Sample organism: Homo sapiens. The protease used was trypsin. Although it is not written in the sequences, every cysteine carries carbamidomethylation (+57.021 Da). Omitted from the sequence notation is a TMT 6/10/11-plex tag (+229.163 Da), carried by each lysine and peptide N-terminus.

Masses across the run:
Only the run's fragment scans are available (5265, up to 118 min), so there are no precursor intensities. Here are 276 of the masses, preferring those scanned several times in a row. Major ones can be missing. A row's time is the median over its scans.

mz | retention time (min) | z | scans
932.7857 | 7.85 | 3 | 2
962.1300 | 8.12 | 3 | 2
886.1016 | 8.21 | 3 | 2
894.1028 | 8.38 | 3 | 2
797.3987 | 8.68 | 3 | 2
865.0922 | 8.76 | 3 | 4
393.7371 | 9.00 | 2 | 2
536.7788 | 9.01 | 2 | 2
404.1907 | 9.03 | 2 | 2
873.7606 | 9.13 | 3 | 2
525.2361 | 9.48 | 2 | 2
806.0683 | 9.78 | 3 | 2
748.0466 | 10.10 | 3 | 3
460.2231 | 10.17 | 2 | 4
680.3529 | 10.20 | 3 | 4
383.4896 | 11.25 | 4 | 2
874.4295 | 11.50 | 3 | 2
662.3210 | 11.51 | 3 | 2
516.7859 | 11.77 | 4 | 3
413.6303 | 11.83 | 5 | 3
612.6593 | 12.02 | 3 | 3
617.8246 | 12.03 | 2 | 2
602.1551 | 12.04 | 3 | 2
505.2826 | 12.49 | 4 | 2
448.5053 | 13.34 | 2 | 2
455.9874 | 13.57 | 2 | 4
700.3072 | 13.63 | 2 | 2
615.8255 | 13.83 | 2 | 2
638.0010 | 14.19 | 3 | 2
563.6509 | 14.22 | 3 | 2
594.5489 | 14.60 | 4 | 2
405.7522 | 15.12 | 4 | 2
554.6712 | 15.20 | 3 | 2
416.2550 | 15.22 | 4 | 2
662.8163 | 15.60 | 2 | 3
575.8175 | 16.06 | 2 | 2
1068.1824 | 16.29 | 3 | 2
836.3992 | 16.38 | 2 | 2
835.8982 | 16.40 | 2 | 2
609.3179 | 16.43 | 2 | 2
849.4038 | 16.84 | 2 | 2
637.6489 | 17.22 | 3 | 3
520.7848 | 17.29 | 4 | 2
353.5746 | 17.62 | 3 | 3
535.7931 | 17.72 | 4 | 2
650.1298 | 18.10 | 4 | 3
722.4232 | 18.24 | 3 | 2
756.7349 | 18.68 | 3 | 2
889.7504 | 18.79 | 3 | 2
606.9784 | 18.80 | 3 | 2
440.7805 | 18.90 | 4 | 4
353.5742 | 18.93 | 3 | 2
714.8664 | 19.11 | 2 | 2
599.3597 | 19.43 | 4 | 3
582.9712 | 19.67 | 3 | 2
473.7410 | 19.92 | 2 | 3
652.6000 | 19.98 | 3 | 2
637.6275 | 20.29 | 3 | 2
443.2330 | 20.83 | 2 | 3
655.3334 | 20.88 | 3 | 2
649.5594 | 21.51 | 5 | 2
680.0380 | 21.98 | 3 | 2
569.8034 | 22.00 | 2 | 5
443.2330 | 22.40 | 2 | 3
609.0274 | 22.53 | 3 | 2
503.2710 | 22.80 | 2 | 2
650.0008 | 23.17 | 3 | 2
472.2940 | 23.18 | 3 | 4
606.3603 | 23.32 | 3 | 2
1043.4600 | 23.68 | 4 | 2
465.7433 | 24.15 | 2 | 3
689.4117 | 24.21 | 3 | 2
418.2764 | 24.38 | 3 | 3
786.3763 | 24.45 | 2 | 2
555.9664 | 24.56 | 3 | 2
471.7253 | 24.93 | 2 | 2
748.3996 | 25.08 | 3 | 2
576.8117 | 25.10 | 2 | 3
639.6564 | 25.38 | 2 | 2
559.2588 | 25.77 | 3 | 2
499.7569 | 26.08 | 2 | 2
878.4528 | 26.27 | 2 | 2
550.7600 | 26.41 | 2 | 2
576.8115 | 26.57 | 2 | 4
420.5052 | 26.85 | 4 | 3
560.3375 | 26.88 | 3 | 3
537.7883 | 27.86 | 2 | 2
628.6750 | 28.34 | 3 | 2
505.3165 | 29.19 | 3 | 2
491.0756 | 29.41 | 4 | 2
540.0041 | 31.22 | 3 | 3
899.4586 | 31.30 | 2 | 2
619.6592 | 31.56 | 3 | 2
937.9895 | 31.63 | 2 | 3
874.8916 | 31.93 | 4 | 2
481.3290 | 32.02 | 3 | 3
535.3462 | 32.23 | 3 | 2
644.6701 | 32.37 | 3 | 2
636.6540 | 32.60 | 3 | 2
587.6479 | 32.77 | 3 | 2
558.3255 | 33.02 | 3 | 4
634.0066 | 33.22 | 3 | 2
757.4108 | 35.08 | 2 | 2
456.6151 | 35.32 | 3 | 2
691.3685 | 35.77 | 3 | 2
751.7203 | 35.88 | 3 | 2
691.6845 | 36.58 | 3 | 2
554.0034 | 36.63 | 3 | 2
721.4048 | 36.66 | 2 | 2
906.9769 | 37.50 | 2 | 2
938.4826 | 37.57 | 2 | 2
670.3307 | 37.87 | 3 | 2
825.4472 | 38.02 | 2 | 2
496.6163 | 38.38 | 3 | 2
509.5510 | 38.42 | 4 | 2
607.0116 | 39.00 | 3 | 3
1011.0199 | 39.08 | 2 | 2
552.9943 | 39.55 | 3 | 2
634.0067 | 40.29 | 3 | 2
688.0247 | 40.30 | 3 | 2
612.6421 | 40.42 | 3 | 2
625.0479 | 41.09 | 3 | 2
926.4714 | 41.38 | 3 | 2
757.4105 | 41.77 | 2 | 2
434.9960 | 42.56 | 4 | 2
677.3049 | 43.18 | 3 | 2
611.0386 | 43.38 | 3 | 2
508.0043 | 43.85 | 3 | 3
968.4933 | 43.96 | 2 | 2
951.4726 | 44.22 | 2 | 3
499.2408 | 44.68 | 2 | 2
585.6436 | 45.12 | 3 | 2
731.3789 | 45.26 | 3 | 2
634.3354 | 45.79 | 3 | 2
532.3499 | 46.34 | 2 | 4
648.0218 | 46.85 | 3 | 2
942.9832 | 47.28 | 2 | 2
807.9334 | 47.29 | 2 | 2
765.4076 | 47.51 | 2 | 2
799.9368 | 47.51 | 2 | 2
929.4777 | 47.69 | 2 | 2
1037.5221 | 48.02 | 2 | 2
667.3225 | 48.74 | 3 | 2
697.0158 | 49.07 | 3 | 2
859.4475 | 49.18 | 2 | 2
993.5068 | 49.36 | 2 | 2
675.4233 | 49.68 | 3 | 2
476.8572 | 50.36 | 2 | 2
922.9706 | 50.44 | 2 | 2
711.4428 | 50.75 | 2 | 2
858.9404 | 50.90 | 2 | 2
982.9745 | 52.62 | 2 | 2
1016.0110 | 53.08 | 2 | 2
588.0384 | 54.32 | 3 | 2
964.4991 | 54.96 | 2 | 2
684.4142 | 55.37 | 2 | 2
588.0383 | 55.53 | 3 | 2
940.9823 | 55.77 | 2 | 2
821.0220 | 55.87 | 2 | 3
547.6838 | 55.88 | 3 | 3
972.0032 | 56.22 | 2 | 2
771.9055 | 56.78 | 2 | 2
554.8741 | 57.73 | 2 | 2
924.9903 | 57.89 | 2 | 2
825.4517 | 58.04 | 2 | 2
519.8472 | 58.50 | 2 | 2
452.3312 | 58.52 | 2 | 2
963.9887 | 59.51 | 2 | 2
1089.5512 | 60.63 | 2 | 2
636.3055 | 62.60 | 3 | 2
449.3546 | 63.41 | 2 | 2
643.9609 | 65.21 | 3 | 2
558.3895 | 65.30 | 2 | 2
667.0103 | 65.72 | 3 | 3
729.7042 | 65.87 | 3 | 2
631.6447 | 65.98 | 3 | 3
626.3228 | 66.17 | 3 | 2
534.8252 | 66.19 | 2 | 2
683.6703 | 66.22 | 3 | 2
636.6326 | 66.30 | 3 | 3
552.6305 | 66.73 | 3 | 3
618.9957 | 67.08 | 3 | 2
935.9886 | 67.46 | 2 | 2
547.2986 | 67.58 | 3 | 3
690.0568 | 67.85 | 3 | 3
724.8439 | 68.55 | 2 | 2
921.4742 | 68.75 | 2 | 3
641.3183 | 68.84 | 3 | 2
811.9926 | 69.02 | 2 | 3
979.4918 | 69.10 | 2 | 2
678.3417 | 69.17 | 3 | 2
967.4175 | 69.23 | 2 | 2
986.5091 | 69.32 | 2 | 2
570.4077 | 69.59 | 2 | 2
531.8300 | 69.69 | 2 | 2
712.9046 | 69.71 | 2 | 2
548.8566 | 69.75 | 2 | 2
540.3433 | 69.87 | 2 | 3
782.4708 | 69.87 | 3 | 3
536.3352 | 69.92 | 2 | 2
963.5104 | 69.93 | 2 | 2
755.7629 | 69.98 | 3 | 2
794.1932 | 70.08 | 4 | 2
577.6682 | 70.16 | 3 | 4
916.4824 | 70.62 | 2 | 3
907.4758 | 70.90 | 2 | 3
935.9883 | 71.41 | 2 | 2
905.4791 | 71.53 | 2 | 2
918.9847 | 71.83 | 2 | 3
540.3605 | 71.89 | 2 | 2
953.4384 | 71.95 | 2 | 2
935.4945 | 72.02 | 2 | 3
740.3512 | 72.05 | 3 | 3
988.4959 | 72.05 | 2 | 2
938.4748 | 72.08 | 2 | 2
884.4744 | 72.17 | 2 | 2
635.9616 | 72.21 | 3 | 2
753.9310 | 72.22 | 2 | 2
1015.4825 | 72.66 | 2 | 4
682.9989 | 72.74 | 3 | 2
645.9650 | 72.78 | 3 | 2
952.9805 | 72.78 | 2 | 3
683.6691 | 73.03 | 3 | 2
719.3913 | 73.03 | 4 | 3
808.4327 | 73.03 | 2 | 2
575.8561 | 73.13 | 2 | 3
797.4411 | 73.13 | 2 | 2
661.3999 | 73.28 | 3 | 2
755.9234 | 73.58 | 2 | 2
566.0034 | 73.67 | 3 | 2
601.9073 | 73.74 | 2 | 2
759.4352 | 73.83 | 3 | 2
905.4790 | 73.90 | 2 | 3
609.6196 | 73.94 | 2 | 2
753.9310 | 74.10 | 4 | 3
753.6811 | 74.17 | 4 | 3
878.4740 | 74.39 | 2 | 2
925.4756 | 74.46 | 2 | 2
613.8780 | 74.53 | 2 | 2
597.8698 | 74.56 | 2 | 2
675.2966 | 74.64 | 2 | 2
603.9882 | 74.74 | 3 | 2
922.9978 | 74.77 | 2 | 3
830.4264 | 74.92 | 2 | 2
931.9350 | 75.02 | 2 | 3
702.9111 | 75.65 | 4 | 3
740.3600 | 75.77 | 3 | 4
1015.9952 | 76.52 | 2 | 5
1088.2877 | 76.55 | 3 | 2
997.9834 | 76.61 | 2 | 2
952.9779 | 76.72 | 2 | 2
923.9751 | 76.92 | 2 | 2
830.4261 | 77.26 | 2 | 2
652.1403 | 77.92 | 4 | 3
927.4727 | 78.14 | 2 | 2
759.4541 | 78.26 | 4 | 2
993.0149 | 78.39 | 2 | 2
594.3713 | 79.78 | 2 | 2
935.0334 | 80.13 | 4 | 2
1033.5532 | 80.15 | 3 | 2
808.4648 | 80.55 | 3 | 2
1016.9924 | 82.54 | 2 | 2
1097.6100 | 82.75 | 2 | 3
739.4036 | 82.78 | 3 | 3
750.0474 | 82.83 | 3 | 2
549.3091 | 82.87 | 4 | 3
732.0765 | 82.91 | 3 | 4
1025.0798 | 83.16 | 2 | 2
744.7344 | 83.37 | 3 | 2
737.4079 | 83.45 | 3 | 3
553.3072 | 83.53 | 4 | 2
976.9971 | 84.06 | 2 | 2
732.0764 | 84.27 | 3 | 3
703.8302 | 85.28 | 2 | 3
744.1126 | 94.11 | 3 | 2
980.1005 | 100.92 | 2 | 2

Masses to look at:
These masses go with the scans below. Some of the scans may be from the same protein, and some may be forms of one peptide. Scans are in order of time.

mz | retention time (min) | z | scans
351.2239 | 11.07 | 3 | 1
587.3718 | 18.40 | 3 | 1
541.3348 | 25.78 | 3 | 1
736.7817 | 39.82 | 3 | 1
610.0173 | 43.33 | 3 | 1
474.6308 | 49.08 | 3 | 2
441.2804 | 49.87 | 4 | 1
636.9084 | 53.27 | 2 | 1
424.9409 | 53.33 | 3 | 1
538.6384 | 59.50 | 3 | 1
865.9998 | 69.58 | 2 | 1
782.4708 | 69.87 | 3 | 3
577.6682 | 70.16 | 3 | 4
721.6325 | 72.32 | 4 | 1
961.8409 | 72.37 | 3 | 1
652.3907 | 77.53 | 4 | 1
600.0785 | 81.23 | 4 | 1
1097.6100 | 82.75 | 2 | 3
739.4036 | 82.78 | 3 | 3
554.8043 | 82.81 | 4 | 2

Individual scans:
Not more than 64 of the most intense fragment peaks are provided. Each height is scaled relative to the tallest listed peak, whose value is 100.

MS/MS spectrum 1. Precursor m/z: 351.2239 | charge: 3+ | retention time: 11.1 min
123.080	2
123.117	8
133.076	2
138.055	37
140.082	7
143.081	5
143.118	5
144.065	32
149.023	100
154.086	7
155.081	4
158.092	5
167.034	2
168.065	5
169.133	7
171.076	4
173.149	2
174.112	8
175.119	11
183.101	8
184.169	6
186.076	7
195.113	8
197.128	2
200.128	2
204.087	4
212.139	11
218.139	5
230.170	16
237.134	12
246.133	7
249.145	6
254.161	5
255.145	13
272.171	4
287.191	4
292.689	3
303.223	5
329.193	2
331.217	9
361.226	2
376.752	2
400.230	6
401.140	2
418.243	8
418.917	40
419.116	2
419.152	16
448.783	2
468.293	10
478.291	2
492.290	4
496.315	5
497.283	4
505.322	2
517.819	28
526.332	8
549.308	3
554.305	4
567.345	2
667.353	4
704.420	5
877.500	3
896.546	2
Assignment: TPRPVPR
Match probability: 65%
Peaks accounted for: y1 +R at 175.119, y2 +P at 272.171, y4 +PV at 468.293, y6^2 +PR at 361.226, b1 +T at 331.217, b3^2 +PR at 292.689, y1-NH3 at 158.092, y2-H2O at 254.161, y2-NH3 at 255.145, y6-NH3 at 704.420, b3-NH3 at 567.345, a1 at 303.223, p^2 at 526.332, intact tag at 230.170

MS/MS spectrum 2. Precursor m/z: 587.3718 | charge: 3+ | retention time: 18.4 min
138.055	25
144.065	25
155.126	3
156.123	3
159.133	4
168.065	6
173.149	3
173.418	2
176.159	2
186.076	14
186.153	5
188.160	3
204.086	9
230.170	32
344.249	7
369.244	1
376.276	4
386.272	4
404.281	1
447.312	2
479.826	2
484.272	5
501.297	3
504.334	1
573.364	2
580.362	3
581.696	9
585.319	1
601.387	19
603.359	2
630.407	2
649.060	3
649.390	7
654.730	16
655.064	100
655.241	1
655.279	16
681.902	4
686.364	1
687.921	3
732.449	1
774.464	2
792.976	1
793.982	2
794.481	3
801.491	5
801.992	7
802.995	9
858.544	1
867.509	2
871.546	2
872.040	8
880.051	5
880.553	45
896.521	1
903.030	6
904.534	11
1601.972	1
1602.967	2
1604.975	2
Assignment: RDTTVKPGAK
Match probability: 90%
Peaks accounted for: y1 +K at 376.276, y2 +A at 447.312, y3 +G at 504.334, y4 +P at 601.387, y5^2 +K at 479.826, y8^2 +TTV at 630.407, y9^2 +D at 687.921, b1 +R at 386.272, b2 +D at 501.297, b6^2 at 580.362, b2-NH3 at 484.272, b3-NH3 at 585.319, b4-NH3 at 686.364, p-NH3^3 at 581.696, p^2 at 880.553, intact tag at 230.170

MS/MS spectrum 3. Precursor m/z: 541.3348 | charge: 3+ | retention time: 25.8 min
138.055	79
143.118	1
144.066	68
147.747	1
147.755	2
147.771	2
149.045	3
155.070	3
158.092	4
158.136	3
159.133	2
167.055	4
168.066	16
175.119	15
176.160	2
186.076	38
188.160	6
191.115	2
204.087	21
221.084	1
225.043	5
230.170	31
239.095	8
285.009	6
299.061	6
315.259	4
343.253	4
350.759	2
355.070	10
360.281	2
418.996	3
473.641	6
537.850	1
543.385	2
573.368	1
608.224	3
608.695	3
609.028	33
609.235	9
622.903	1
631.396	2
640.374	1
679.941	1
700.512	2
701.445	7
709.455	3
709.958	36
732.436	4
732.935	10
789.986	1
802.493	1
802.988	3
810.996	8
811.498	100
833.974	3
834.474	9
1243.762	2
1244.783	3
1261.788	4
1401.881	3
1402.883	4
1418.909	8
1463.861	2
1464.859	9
Assignment: LKVSSTAVR and O-linked sugar of composition HexNAc1 (+203.079 Da), position not fixed by the fragments
Match probability: 90%
Peaks accounted for: y1 +R at 175.119, b1 +L at 343.253, b2 +K at 700.512, b2^2 at 350.759, b6^2 at 537.850, b7^2 +A at 573.368, b8^2 +V at 622.903, y1-NH3 at 158.092, a1 at 315.259, HexNAc fragment oxonium at 138.055, HexNAc fragment oxonium at 144.066, HexNAc-2H2O oxonium at 168.066, HexNAc-H2O oxonium at 186.076, HexNAc oxonium at 204.087, Y0^3 at 473.641, Y0^2 at 709.958, Y1^2 at 811.498, Y0 at 1418.909, internal KVSS at 631.396, intact tag at 230.170

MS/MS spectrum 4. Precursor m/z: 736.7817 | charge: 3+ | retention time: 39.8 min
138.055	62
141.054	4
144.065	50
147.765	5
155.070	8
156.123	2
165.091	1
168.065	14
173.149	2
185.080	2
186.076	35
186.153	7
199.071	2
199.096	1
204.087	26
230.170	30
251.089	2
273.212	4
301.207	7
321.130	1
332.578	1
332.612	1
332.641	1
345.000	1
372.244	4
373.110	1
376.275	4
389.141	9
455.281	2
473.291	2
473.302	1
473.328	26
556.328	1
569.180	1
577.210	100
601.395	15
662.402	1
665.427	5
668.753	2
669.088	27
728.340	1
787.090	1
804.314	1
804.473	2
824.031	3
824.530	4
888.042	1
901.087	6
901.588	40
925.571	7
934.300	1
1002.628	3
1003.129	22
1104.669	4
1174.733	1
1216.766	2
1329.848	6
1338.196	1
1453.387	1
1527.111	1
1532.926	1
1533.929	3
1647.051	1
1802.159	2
Assignment: AATTAKTLIPK, carrying O-linked sugar of composition HexNAc2 (+406.159 Da) at an undetermined site
Match probability: 90%
Peaks accounted for: y1 +K at 376.275, y2 +P at 473.328, b1 +A at 301.207, b2 +A at 372.244, b3 +T at 473.291, b6 +TAK at 1002.628, b8 +TL at 1216.766, b9 +I at 1329.848, b9^2 at 665.427, b3-H2O at 455.281, b4-H2O at 556.328, a1 at 273.212, HexNAc fragment oxonium at 138.055, HexNAc fragment oxonium at 144.065, HexNAc-2H2O oxonium at 168.065, HexNAc-H2O oxonium at 186.076, HexNAc oxonium at 204.087, Y0^3 at 601.395, Y1^3 at 669.088, Y0^2 at 901.588, Y1^2 at 1003.129, Y0 at 1802.159, p^2 at 1104.669, intact tag at 230.170

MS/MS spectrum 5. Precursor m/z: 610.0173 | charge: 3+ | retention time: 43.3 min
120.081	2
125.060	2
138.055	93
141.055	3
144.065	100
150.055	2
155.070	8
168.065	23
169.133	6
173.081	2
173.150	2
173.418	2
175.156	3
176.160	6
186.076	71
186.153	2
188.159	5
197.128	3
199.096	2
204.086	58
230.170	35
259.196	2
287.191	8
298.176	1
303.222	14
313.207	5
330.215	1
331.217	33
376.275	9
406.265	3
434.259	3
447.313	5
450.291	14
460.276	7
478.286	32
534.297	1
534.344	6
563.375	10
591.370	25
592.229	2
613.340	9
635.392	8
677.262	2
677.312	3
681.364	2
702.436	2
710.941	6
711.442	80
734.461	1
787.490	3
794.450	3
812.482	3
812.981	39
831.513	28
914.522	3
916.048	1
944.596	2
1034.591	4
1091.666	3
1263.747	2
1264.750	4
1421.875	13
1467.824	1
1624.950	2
Assignment: TFIPVTSAK with O-linked sugar of composition HexNAc2 (+406.159 Da) (unlocalised)
Match probability: 90%
Peaks accounted for: y1 +K at 376.275, y2 +A at 447.313, y3 +S at 534.344, y4 +T at 635.392, y5 +V at 734.461, y6 +P at 831.513, y7 +I at 944.596, y8 +F at 1091.666, b1 +T at 331.217, b2 +F at 478.286, b3 +I at 591.370, b5 +PV at 787.490, b2-H2O at 460.276, a1 at 303.222, a2 at 450.291, a3 at 563.375, HexNAc fragment oxonium at 138.055, HexNAc fragment oxonium at 144.065, HexNAc-2H2O oxonium at 168.065, HexNAc-H2O oxonium at 186.076, HexNAc oxonium at 204.086, Y0^2 at 711.442, Y1^2 at 812.981, Y0 at 1421.875, Y1 at 1624.950, p^2 at 914.522, internal PV-CO at 169.133, internal PV at 197.128, internal PVT at 298.176, Imm-F at 120.081, intact tag at 230.170

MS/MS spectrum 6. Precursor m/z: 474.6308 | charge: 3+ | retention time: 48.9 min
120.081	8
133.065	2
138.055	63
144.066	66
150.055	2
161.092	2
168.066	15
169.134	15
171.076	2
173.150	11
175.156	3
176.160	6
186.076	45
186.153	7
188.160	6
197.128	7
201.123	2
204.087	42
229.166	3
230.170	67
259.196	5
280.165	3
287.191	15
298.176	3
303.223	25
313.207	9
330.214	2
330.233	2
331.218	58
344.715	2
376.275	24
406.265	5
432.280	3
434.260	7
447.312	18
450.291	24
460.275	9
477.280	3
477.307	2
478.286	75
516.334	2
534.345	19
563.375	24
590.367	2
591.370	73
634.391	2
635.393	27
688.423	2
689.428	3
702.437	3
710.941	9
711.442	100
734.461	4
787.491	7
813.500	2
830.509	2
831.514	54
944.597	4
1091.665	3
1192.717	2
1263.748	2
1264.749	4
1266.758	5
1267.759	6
Assignment: TFIPVTSAK
Match probability: 99%
Peaks accounted for: y1 +K at 376.275, y2 +A at 447.312, y3 +S at 534.345, y4 +T at 635.393, y5 +V at 734.461, y6 +P at 831.514, y7 +I at 944.597, y8 +F at 1091.665, b1 +T at 331.218, b2 +F at 478.286, b3 +I at 591.370, b4 +P at 688.423, b5 +V at 787.491, y3-H2O at 516.334, y6-H2O at 813.500, b2-H2O at 460.275, a1 at 303.223, a2 at 450.291, a3 at 563.375, p^2 at 711.442, internal PV-CO at 169.134, internal PV at 197.128, internal VT at 201.123, internal PVT-H2O at 280.165, internal PVT at 298.176, Imm-F at 120.081, intact tag at 230.170

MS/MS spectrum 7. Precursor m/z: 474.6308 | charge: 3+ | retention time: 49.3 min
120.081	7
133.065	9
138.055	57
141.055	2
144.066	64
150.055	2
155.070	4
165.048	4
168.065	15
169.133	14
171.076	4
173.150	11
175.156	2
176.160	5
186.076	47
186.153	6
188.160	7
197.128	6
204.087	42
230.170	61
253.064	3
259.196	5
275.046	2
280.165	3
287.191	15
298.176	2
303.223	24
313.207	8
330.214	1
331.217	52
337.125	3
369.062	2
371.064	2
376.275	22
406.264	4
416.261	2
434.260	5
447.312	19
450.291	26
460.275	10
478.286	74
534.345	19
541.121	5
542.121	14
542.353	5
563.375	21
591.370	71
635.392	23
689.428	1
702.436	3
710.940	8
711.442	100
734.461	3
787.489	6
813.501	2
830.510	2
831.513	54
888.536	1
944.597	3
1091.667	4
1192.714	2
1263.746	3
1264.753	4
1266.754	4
The same precursor as scan 6 and at about the same time. The peaks in common include scan 6's y1, y2, y3, y4, y5, y6, y7 and y8.
Assignment: TFIPVTSAK
Match probability: 99%
Peaks accounted for: y1 +K at 376.275, y2 +A at 447.312, y3 +S at 534.345, y4 +T at 635.392, y5 +V at 734.461, y6 +P at 831.513, y6^2 at 416.261, y7 +I at 944.597, y8 +F at 1091.667, b1 +T at 331.217, b2 +F at 478.286, b3 +I at 591.370, b5 +PV at 787.489, b6 +T at 888.536, y6-H2O at 813.501, b2-H2O at 460.275, a1 at 303.223, a2 at 450.291, a3 at 563.375, p^2 at 711.442, internal PV-CO at 169.133, internal PV at 197.128, internal PVT-H2O at 280.165, internal PVT at 298.176, Imm-F at 120.081, intact tag at 230.170

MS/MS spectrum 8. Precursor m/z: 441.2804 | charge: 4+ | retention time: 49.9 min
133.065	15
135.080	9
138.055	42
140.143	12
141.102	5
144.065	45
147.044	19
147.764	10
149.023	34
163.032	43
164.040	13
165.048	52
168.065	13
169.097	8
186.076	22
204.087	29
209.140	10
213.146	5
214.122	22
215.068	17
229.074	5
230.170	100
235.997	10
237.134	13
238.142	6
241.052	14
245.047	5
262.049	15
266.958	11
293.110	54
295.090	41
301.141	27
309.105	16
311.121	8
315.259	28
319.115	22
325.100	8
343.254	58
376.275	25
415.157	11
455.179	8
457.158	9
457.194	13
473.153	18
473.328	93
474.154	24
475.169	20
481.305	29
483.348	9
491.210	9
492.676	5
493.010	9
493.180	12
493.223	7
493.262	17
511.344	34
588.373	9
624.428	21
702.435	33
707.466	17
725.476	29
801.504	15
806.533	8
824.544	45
Assignment: LPALTVHVTQPK
Match probability: 99%
Peaks accounted for: y1 +K at 376.275, y2 +P at 473.328, y4 +TQ at 702.435, y5 +V at 801.504, b1 +L at 343.254, b3 +PA at 511.344, b4 +L at 624.428, b5 +T at 725.476, b6 +V at 824.544, b7^2 +H at 481.305, b5-H2O at 707.466, b6-H2O at 806.533, a1 at 315.259, a3 at 483.348, intact tag at 230.170

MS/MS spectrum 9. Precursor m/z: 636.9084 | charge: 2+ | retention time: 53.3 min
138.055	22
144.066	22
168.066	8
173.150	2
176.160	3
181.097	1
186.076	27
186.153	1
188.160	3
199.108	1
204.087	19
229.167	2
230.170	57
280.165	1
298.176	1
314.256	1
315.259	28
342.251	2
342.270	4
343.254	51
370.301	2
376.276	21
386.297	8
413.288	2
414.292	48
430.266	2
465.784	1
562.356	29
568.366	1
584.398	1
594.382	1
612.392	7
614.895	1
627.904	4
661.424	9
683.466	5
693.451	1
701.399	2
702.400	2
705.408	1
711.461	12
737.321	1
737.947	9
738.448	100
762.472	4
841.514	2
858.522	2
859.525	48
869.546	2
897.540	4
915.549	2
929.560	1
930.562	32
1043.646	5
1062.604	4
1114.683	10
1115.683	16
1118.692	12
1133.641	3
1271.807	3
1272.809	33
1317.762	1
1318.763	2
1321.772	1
Assignment: IAPTVWK
Match probability: 98%
Peaks accounted for: y1 +K at 376.276, y2 +W at 562.356, y3 +V at 661.424, y4 +T at 762.472, y5 +P at 859.525, y5^2 at 430.266, y6 +A at 930.562, y6^2 at 465.784, b1 +I at 343.254, b2 +A at 414.292, b4 +PT at 612.392, b5 +V at 711.461, b6 +W at 897.540, y5-H2O at 841.514, b4-H2O at 594.382, b5-H2O at 693.451, a1 at 315.259, a2 at 386.297, a4 at 584.398, a5 at 683.466, a6 at 869.546, p-H2O^2 at 627.904, p at 1272.809, internal PT-H2O at 181.097, internal PT at 199.108, internal PTV-H2O at 280.165, internal PTV at 298.176, intact tag at 230.170

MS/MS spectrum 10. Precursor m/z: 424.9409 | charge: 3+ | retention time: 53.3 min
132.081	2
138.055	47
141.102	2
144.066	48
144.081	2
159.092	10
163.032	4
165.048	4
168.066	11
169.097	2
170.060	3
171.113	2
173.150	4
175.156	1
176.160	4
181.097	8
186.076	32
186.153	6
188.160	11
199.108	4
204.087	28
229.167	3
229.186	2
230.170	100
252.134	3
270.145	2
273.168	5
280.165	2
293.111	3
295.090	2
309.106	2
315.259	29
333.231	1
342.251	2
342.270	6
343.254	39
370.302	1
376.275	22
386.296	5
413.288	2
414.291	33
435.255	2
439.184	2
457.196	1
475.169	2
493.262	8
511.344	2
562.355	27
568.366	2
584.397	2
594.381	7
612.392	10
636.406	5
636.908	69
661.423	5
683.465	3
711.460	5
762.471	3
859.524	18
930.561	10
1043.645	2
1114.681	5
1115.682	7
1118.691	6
Same neutral mass as scan 9, in a different charge state and at about the same time. Recurring here: scan 9's b4, b5, y1, y2, y3, y4, y5 and y6.
Assignment: IAPTVWK
Match probability: 99%
Peaks accounted for: y1 +K at 376.275, y2 +W at 562.355, y3 +V at 661.423, y4 +T at 762.471, y5 +P at 859.524, y6 +A at 930.561, b1 +I at 343.254, b2 +A at 414.291, b3 +P at 511.344, b4 +T at 612.392, b5 +V at 711.460, y2-NH3^2 at 273.168, b4-H2O at 594.381, a1 at 315.259, a2 at 386.296, a4 at 584.397, a5 at 683.465, p^2 at 636.908, internal APT-H2O at 252.134, internal APT at 270.145, Imm-W at 159.092, intact tag at 230.170

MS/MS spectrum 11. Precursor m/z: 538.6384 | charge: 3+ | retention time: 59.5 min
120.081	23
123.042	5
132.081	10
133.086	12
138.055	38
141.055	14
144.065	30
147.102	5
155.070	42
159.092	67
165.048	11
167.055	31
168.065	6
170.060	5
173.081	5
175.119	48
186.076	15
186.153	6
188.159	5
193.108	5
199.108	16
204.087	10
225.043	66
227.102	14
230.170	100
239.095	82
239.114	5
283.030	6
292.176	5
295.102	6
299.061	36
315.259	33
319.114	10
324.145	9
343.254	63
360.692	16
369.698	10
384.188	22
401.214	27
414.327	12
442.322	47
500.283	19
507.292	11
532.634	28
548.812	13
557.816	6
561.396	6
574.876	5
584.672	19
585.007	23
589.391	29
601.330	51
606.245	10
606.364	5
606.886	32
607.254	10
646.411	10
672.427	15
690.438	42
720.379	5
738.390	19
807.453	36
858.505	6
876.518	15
Assignment: LVFTWHTVPER
Match probability: 99%
Peaks accounted for: y1 +R at 175.119, y3 +PE at 401.214, y4 +V at 500.283, y5 +T at 601.330, y6 +H at 738.390, y6^2 at 369.698, b1 +L at 343.254, b2 +V at 442.322, b3 +F at 589.391, b4 +T at 690.438, b5 +W at 876.518, b6^2 +H at 507.292, b7^2 +T at 557.816, y3-NH3 at 384.188, y6-H2O at 720.379, y6-H2O^2 at 360.692, b4-H2O at 672.427, b5-H2O at 858.505, b7-H2O^2 at 548.812, a1 at 315.259, a2 at 414.327, a3 at 561.396, p-H2O^3 at 532.634, p^2 at 807.453, internal PE-CO at 199.108, internal PE at 227.102, internal HT at 239.114, internal WH at 324.145, Imm-F at 120.081, Imm-W at 159.092, intact tag at 230.170

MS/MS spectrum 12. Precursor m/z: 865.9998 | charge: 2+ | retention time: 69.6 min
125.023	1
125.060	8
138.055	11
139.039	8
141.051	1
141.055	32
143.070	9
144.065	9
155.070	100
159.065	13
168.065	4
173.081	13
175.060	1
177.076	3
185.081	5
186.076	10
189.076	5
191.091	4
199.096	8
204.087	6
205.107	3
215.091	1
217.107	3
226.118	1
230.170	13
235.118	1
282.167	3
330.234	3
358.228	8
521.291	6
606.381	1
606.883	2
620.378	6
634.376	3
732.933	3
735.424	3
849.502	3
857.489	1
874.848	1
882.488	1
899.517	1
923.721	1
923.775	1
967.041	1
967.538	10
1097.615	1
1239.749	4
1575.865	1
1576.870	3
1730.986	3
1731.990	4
Assignment: QYLTFKPQTF
Match probability: 90%
Peaks accounted for: y5 at 849.502, y7 +TF at 1097.615, b1 +Q at 358.228, b2 +Y at 521.291, b3 +L at 634.376, b4 +T at 735.424, b5 +F at 882.488, b6 +K at 1239.749, b6^2 at 620.378, b8^2 +PQ at 732.933, a1 at 330.234, a3 at 606.381, p-NH3^2 at 857.489, p at 1730.986, intact tag at 230.170, p 13C at 1731.990

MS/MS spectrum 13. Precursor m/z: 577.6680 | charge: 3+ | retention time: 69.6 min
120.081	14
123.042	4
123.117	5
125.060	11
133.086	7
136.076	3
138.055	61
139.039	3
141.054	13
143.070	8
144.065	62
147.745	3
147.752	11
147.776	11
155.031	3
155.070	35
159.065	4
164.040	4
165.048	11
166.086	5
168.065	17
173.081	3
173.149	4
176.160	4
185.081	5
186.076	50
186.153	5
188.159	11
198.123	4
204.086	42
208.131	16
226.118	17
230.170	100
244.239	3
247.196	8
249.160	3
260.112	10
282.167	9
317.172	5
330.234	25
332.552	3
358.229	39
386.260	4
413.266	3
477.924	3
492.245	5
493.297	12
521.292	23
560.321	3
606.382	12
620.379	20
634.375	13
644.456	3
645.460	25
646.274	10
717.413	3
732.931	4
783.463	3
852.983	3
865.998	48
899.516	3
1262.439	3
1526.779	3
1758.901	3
The same neutral mass as scan 12, in a different charge state and at about the same time. The peaks in common include scan 12's b1, b2, b3, b6^2 and b8^2.
Assignment: QYLTFKPQTF
Match probability: 99%
Peaks accounted for: y1 +F at 166.086, y4 +PQT at 492.245, b1 +Q at 358.229, b2 +Y at 521.292, b3 +L at 634.375, b6^2 +TFK at 620.379, b8^2 +PQ at 732.931, b9^2 +T at 783.463, b4-H2O at 717.413, a1 at 330.234, a2 at 493.297, a3 at 606.382, p^2 at 865.998, Imm-F at 120.081, Imm-Y at 136.076, intact tag at 230.170

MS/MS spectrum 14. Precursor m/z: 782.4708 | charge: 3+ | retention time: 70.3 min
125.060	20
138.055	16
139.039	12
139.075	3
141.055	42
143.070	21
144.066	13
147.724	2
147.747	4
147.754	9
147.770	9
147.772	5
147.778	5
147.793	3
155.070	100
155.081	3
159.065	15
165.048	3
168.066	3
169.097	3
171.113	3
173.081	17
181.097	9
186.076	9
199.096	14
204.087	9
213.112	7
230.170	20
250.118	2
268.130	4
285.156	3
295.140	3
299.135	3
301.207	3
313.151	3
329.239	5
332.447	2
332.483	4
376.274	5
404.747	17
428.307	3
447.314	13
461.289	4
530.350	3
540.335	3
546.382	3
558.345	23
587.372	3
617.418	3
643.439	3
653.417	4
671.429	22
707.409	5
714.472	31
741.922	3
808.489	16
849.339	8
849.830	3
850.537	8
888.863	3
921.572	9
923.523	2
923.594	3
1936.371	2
Assignment: ALGSLHLPTNPTSLPAVAK
Match probability: 99%
Peaks accounted for: y1 +K at 376.274, y2 +A at 447.314, y3 +V at 546.382, y4 +A at 617.418, y5 +P at 714.472, b1 +A at 301.207, b4 +LGS at 558.345, b5 +L at 671.429, b6 +H at 808.489, b6^2 at 404.747, b7 +L at 921.572, b7^2 at 461.289, b4-H2O at 540.335, b5-H2O at 653.417, b12-H2O^2 at 707.409, a4 at 530.350, a5 at 643.439, internal PTN-H2O at 295.140, internal PTN at 313.151, intact tag at 230.170

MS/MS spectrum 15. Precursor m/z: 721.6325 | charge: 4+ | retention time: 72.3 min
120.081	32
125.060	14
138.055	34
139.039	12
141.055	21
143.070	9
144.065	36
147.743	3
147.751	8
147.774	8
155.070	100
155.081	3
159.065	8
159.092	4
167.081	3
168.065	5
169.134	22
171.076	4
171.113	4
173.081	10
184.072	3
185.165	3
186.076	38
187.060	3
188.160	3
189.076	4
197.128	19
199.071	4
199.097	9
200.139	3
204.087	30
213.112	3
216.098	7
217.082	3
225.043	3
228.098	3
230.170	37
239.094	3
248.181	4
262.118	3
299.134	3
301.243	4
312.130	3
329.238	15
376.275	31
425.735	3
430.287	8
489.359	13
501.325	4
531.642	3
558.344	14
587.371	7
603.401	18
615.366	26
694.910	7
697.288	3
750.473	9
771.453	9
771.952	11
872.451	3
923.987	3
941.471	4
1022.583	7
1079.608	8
Assignment: VTAGGPCSFGSGSTPVIGGNTFNLK
Match probability: 99%
Peaks accounted for: y1 +K at 376.275, y2 +L at 489.359, y3 +N at 603.401, y4 +F at 750.473, y7 +GNT at 1022.583, y8 +G at 1079.608, y11^2 +PVI at 694.910, b1 +V at 329.238, b2 +T at 430.287, b3 +A at 501.325, b4 +G at 558.344, b5 +G at 615.366, b7 +PC at 872.451, b8-H2O at 941.471, a1 at 301.243, a5 at 587.371, Imm-F at 120.081, intact tag at 230.170

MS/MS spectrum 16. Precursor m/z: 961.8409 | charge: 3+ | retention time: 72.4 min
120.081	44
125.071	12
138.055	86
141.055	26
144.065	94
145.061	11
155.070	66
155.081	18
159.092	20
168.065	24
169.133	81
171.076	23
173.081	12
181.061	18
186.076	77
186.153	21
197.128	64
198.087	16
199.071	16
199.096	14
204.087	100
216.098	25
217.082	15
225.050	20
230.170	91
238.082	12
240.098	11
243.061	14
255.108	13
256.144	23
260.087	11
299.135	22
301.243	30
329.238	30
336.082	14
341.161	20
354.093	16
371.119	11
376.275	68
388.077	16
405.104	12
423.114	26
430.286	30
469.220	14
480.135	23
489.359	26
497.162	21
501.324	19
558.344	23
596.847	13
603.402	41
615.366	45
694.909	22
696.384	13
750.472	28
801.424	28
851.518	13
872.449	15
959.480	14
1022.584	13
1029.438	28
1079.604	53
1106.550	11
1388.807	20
Same neutral mass as scan 15, at another charge and at about the same time. Recurring here: scan 15's b7, y1, y2, y3, y4, y7, y8 and y11^2.
Assignment: VTAGGPCSFGSGSTPVIGGNTFNLK
Match probability: 99%
Peaks accounted for: y1 +K at 376.275, y2 +L at 489.359, y3 +N at 603.402, y4 +F at 750.472, y5 +T at 851.518, y7 +GN at 1022.584, y8 +G at 1079.604, y9^2 +I at 596.847, y11 +PV at 1388.807, y11^2 at 694.909, b1 +V at 329.238, b2 +T at 430.286, b3 +A at 501.324, b4 +G at 558.344, b5 +G at 615.366, b7 +PC at 872.449, b8 +S at 959.480, b9 +F at 1106.550, a1 at 301.243, Imm-F at 120.081, intact tag at 230.170

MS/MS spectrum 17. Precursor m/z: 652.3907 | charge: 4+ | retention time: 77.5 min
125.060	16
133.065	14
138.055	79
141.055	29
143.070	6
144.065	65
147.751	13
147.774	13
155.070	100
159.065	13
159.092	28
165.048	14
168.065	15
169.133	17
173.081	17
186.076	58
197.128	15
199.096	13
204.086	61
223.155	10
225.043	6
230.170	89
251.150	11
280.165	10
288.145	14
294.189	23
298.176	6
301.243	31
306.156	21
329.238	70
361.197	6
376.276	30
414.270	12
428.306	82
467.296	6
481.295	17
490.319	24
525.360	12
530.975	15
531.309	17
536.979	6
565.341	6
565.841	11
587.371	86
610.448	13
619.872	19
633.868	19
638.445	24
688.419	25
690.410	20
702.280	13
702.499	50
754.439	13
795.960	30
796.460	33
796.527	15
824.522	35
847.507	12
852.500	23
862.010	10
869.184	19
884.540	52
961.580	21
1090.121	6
Assignment: VVPLWHPAHLQTLPVTPNK picked at isotope +1
Match probability: 90%
Peaks accounted for: y1 +K at 376.276, y2 +N at 490.319, y3 +P at 587.371, y3^2 at 294.189, y4 +T at 688.419, y6 +PV at 884.540, b1 +V at 329.238, b2 +V at 428.306, b3 +P at 525.360, b4 +L at 638.445, b5 +W at 824.522, b6 +H at 961.580, b6^2 at 481.295, b8^2 +PA at 565.341, b9^2 +H at 633.868, b10^2 +L at 690.410, b11^2 +Q at 754.439, b12^3 +T at 536.979, b12-H2O^2 at 795.960, b13-H2O^2 at 852.500, a1 at 301.243, a4 at 610.448, a5 at 796.527, p^3 at 869.184, internal VP-CO at 169.133, internal VP at 197.128, internal HL-CO at 223.155, internal HL at 251.150, internal PVT-H2O at 280.165, internal PVT at 298.176, internal HPA at 306.156, Imm-W at 159.092, intact tag at 230.170, b8^2 13C at 565.841, b12-H2O^2 13C at 796.460

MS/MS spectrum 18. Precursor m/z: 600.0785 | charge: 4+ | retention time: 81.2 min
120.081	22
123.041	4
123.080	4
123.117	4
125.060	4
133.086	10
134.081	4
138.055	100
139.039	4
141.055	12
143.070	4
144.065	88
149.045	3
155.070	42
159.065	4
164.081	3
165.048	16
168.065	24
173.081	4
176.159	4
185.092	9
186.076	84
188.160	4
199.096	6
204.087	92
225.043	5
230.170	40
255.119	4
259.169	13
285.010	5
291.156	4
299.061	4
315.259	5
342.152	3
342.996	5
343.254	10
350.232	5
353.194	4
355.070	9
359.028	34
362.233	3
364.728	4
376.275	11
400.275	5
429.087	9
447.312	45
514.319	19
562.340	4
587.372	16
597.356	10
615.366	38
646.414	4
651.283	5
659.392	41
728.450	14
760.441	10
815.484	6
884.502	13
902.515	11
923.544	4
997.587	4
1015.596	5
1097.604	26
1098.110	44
Assignment: LGNTISSLFGGGTTPDAK and O-linked sugar of composition HexNAc1 (+203.079 Da), position not fixed by the fragments
Match probability: 90%
Peaks accounted for: y1 +K at 376.275, y2 +A at 447.312, y3 +D at 562.340, y4 +P at 659.392, y5 +T at 760.441, b1 +L at 343.254, b2 +G at 400.275, b3 +N at 514.319, b4 +T at 615.366, b5 +I at 728.450, b6 +S at 815.484, b7 +S at 902.515, b8 +L at 1015.596, b4-H2O at 597.356, b7-H2O at 884.502, b8-H2O at 997.587, a1 at 315.259, a4 at 587.372, HexNAc fragment oxonium at 138.055, HexNAc fragment oxonium at 144.065, HexNAc-2H2O oxonium at 168.065, HexNAc-H2O oxonium at 186.076, HexNAc oxonium at 204.087, Y0^2 at 1097.604, Imm-F at 120.081, intact tag at 230.170, Y0^2 13C at 1098.110

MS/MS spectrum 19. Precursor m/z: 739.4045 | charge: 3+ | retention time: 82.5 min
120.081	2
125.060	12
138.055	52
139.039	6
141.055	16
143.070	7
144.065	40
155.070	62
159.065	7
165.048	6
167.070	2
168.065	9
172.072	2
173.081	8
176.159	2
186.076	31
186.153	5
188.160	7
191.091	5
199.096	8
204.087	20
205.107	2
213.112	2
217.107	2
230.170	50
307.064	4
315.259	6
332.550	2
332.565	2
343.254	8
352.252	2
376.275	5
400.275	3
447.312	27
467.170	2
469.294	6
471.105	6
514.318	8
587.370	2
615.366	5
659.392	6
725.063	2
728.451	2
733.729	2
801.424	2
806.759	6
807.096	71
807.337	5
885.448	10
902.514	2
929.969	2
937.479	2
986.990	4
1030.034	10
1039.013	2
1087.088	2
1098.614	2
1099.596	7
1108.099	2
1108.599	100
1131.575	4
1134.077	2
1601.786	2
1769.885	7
Assignment: LGNTISSLFGGGTTPDAK and a sodium ion in place of a proton (+21.982 Da), position not fixed by the fragments
Match probability: 40%
Peaks accounted for: y1 +K at 376.275, y2 +A at 447.312, y14^2 at 801.424, y17^2 +GNT at 937.479, b1 +L at 343.254, b2 +G at 400.275, b3 +N at 514.318, b4 +T at 615.366, b5 +I at 728.451, b7 +SS at 902.514, b16 at 1769.885, a1 at 315.259, a4 at 587.370, p-NH3^3 at 733.729, p^2 at 1108.599, Imm-F at 120.081, intact tag at 230.170

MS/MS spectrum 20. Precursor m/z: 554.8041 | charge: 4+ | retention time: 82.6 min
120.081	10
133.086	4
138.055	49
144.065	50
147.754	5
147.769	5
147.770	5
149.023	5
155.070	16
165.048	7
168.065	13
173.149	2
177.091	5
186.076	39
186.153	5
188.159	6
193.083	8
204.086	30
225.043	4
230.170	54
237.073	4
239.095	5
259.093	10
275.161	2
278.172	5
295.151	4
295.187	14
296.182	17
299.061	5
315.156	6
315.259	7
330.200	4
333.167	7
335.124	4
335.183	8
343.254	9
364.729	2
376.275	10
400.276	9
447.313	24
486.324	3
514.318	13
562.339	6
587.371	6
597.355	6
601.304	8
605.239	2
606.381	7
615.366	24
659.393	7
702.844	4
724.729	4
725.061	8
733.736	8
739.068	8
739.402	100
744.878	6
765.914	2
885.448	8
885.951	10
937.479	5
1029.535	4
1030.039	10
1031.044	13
Assignment: not identified

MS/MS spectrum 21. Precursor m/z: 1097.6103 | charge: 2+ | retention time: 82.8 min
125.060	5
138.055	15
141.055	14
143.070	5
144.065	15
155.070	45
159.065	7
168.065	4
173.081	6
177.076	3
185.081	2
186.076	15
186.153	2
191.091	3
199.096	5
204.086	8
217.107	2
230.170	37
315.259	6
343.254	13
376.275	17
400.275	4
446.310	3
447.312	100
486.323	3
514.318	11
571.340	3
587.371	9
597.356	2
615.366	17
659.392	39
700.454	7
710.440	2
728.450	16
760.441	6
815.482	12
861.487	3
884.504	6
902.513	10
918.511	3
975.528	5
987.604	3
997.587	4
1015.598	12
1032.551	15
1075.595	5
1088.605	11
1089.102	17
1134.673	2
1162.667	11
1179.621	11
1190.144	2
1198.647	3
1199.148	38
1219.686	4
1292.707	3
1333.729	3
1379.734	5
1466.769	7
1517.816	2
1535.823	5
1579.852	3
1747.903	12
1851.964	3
Assignment: LGNTISSLFGGGTTPDAK
Match probability: 99%
Peaks accounted for: y1 +K at 376.275, y2 +A at 447.312, y4 +PD at 659.392, y5 +T at 760.441, y6 +T at 861.487, y7 +G at 918.511, y8 +G at 975.528, y9 +G at 1032.551, y10 +F at 1179.621, y11 +L at 1292.707, y12 +S at 1379.734, y13 +S at 1466.769, y14 +I at 1579.852, y17 +GNT at 1851.964, b1 +L at 343.254, b2 +G at 400.275, b3 +N at 514.318, b4 +T at 615.366, b5 +I at 728.450, b6 +S at 815.482, b7 +S at 902.513, b8 +L at 1015.598, b9 +F at 1162.667, b10 +G at 1219.686, b12 +GG at 1333.729, b14 +TT at 1535.823, b16 +PD at 1747.903, b4-H2O at 597.356, b5-H2O at 710.440, b7-H2O at 884.504, b8-H2O at 997.587, b14-H2O at 1517.816, a1 at 315.259, a3 at 486.323, a4 at 587.371, a5 at 700.454, a8 at 987.604, a9 at 1134.673, p-H2O^2 at 1088.605, p-NH3^2 at 1089.102, intact tag at 230.170

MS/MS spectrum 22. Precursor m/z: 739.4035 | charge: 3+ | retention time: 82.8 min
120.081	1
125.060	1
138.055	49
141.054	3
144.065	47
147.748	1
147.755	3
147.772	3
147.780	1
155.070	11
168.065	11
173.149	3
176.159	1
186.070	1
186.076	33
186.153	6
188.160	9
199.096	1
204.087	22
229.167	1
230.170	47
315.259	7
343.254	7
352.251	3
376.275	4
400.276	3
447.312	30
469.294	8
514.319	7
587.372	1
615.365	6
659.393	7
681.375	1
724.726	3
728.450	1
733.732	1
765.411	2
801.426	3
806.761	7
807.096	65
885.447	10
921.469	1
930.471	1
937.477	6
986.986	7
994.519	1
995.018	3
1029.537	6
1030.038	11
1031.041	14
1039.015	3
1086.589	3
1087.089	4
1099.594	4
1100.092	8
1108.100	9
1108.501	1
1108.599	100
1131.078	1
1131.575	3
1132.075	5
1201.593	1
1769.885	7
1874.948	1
Assignment: LGNTISSLFGGGTTPDAK and a sodium ion in place of a proton (+21.982 Da), position not fixed by the fragments
Match probability: 40%
Peaks accounted for: y1 +K at 376.275, y2 +A at 447.312, y4 +PD(na) at 681.375, y10 at 1201.593, y14^2 at 801.426, y17^2 +GNT at 937.477, b1 +L at 343.254, b2 +G at 400.276, b3 +N at 514.319, b4 +T at 615.365, b5 +I at 728.450, b16 at 1769.885, a1 at 315.259, a4 at 587.372, p-NH3^3 at 733.732, p^2 at 1108.599, Imm-F at 120.081, intact tag at 230.170

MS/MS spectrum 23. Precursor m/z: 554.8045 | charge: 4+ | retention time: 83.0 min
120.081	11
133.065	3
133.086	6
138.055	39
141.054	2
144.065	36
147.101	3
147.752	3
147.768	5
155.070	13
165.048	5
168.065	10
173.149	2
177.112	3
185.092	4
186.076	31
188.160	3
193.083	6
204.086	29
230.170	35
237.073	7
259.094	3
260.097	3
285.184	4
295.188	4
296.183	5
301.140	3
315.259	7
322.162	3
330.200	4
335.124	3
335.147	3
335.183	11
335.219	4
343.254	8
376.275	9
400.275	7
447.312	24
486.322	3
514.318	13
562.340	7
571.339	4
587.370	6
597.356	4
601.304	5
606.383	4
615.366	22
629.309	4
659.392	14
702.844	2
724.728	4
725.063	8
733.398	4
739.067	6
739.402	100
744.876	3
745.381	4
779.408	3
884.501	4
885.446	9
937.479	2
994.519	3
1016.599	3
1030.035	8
Assignment: no confident match

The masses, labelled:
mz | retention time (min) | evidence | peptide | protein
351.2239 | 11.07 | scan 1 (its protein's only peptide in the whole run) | TPRPVPR (uncertain) | DAG1, if the peptide is right (rests on one peptide)
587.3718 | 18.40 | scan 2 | RDTTVKPGAK | AGR2
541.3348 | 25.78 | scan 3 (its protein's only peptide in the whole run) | LKVSSTAVR with O-linked sugar of composition HexNAc1 (+203.079 Da); the site is not settled | LDLR (rests on one peptide)
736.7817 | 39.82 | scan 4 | AATTAKTLIPK with O-linked sugar of composition HexNAc2 (+406.159 Da) (unlocalised) | ST6GALNAC1
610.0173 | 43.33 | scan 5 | TFIPVTSAK and O-linked sugar of composition HexNAc2 (+406.159 Da), position not fixed by the fragments | CD44
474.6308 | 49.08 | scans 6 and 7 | TFIPVTSAK | CD44
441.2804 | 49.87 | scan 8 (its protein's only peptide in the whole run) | LPALTVHVTQPK | PSAP (rests on one peptide)
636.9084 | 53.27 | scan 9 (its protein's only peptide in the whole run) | IAPTVWK | QSOX1 (rests on one peptide)
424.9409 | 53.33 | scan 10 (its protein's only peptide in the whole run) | IAPTVWK | QSOX1 (rests on one peptide)
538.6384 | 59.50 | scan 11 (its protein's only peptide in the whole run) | LVFTWHTVPER | GALNT12 (rests on one peptide)
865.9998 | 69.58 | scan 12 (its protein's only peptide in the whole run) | QYLTFKPQTF | GALNT7 (rests on one peptide)
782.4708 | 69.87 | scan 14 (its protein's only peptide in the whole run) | ALGSLHLPTNPTSLPAVAK | PRCP (rests on one peptide)
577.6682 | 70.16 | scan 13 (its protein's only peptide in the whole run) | QYLTFKPQTF | GALNT7 (rests on one peptide)
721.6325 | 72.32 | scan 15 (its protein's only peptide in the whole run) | VTAGGPCSFGSGSTPVIGGNTFNLK | JAG1 (rests on one peptide)
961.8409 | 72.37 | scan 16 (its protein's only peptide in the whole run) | VTAGGPCSFGSGSTPVIGGNTFNLK | JAG1 (rests on one peptide)
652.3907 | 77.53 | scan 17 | VVPLWHPAHLQTLPVTPNK picked at isotope +1 | GALNT5
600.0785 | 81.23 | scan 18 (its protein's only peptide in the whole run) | LGNTISSLFGGGTTPDAK + O-linked sugar of composition HexNAc1 (+203.079 Da) (site open) | HYOU1 (rests on one peptide)
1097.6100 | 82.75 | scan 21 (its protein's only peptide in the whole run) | LGNTISSLFGGGTTPDAK | HYOU1 (rests on one peptide)
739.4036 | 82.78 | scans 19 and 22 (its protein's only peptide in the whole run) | LGNTISSLFGGGTTPDAK and a sodium ion in place of a proton (+21.982 Da), position not fixed by the fragments (only a guess) | HYOU1, if the peptide is right (rests on one peptide)
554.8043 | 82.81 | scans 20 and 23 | unlabelled | -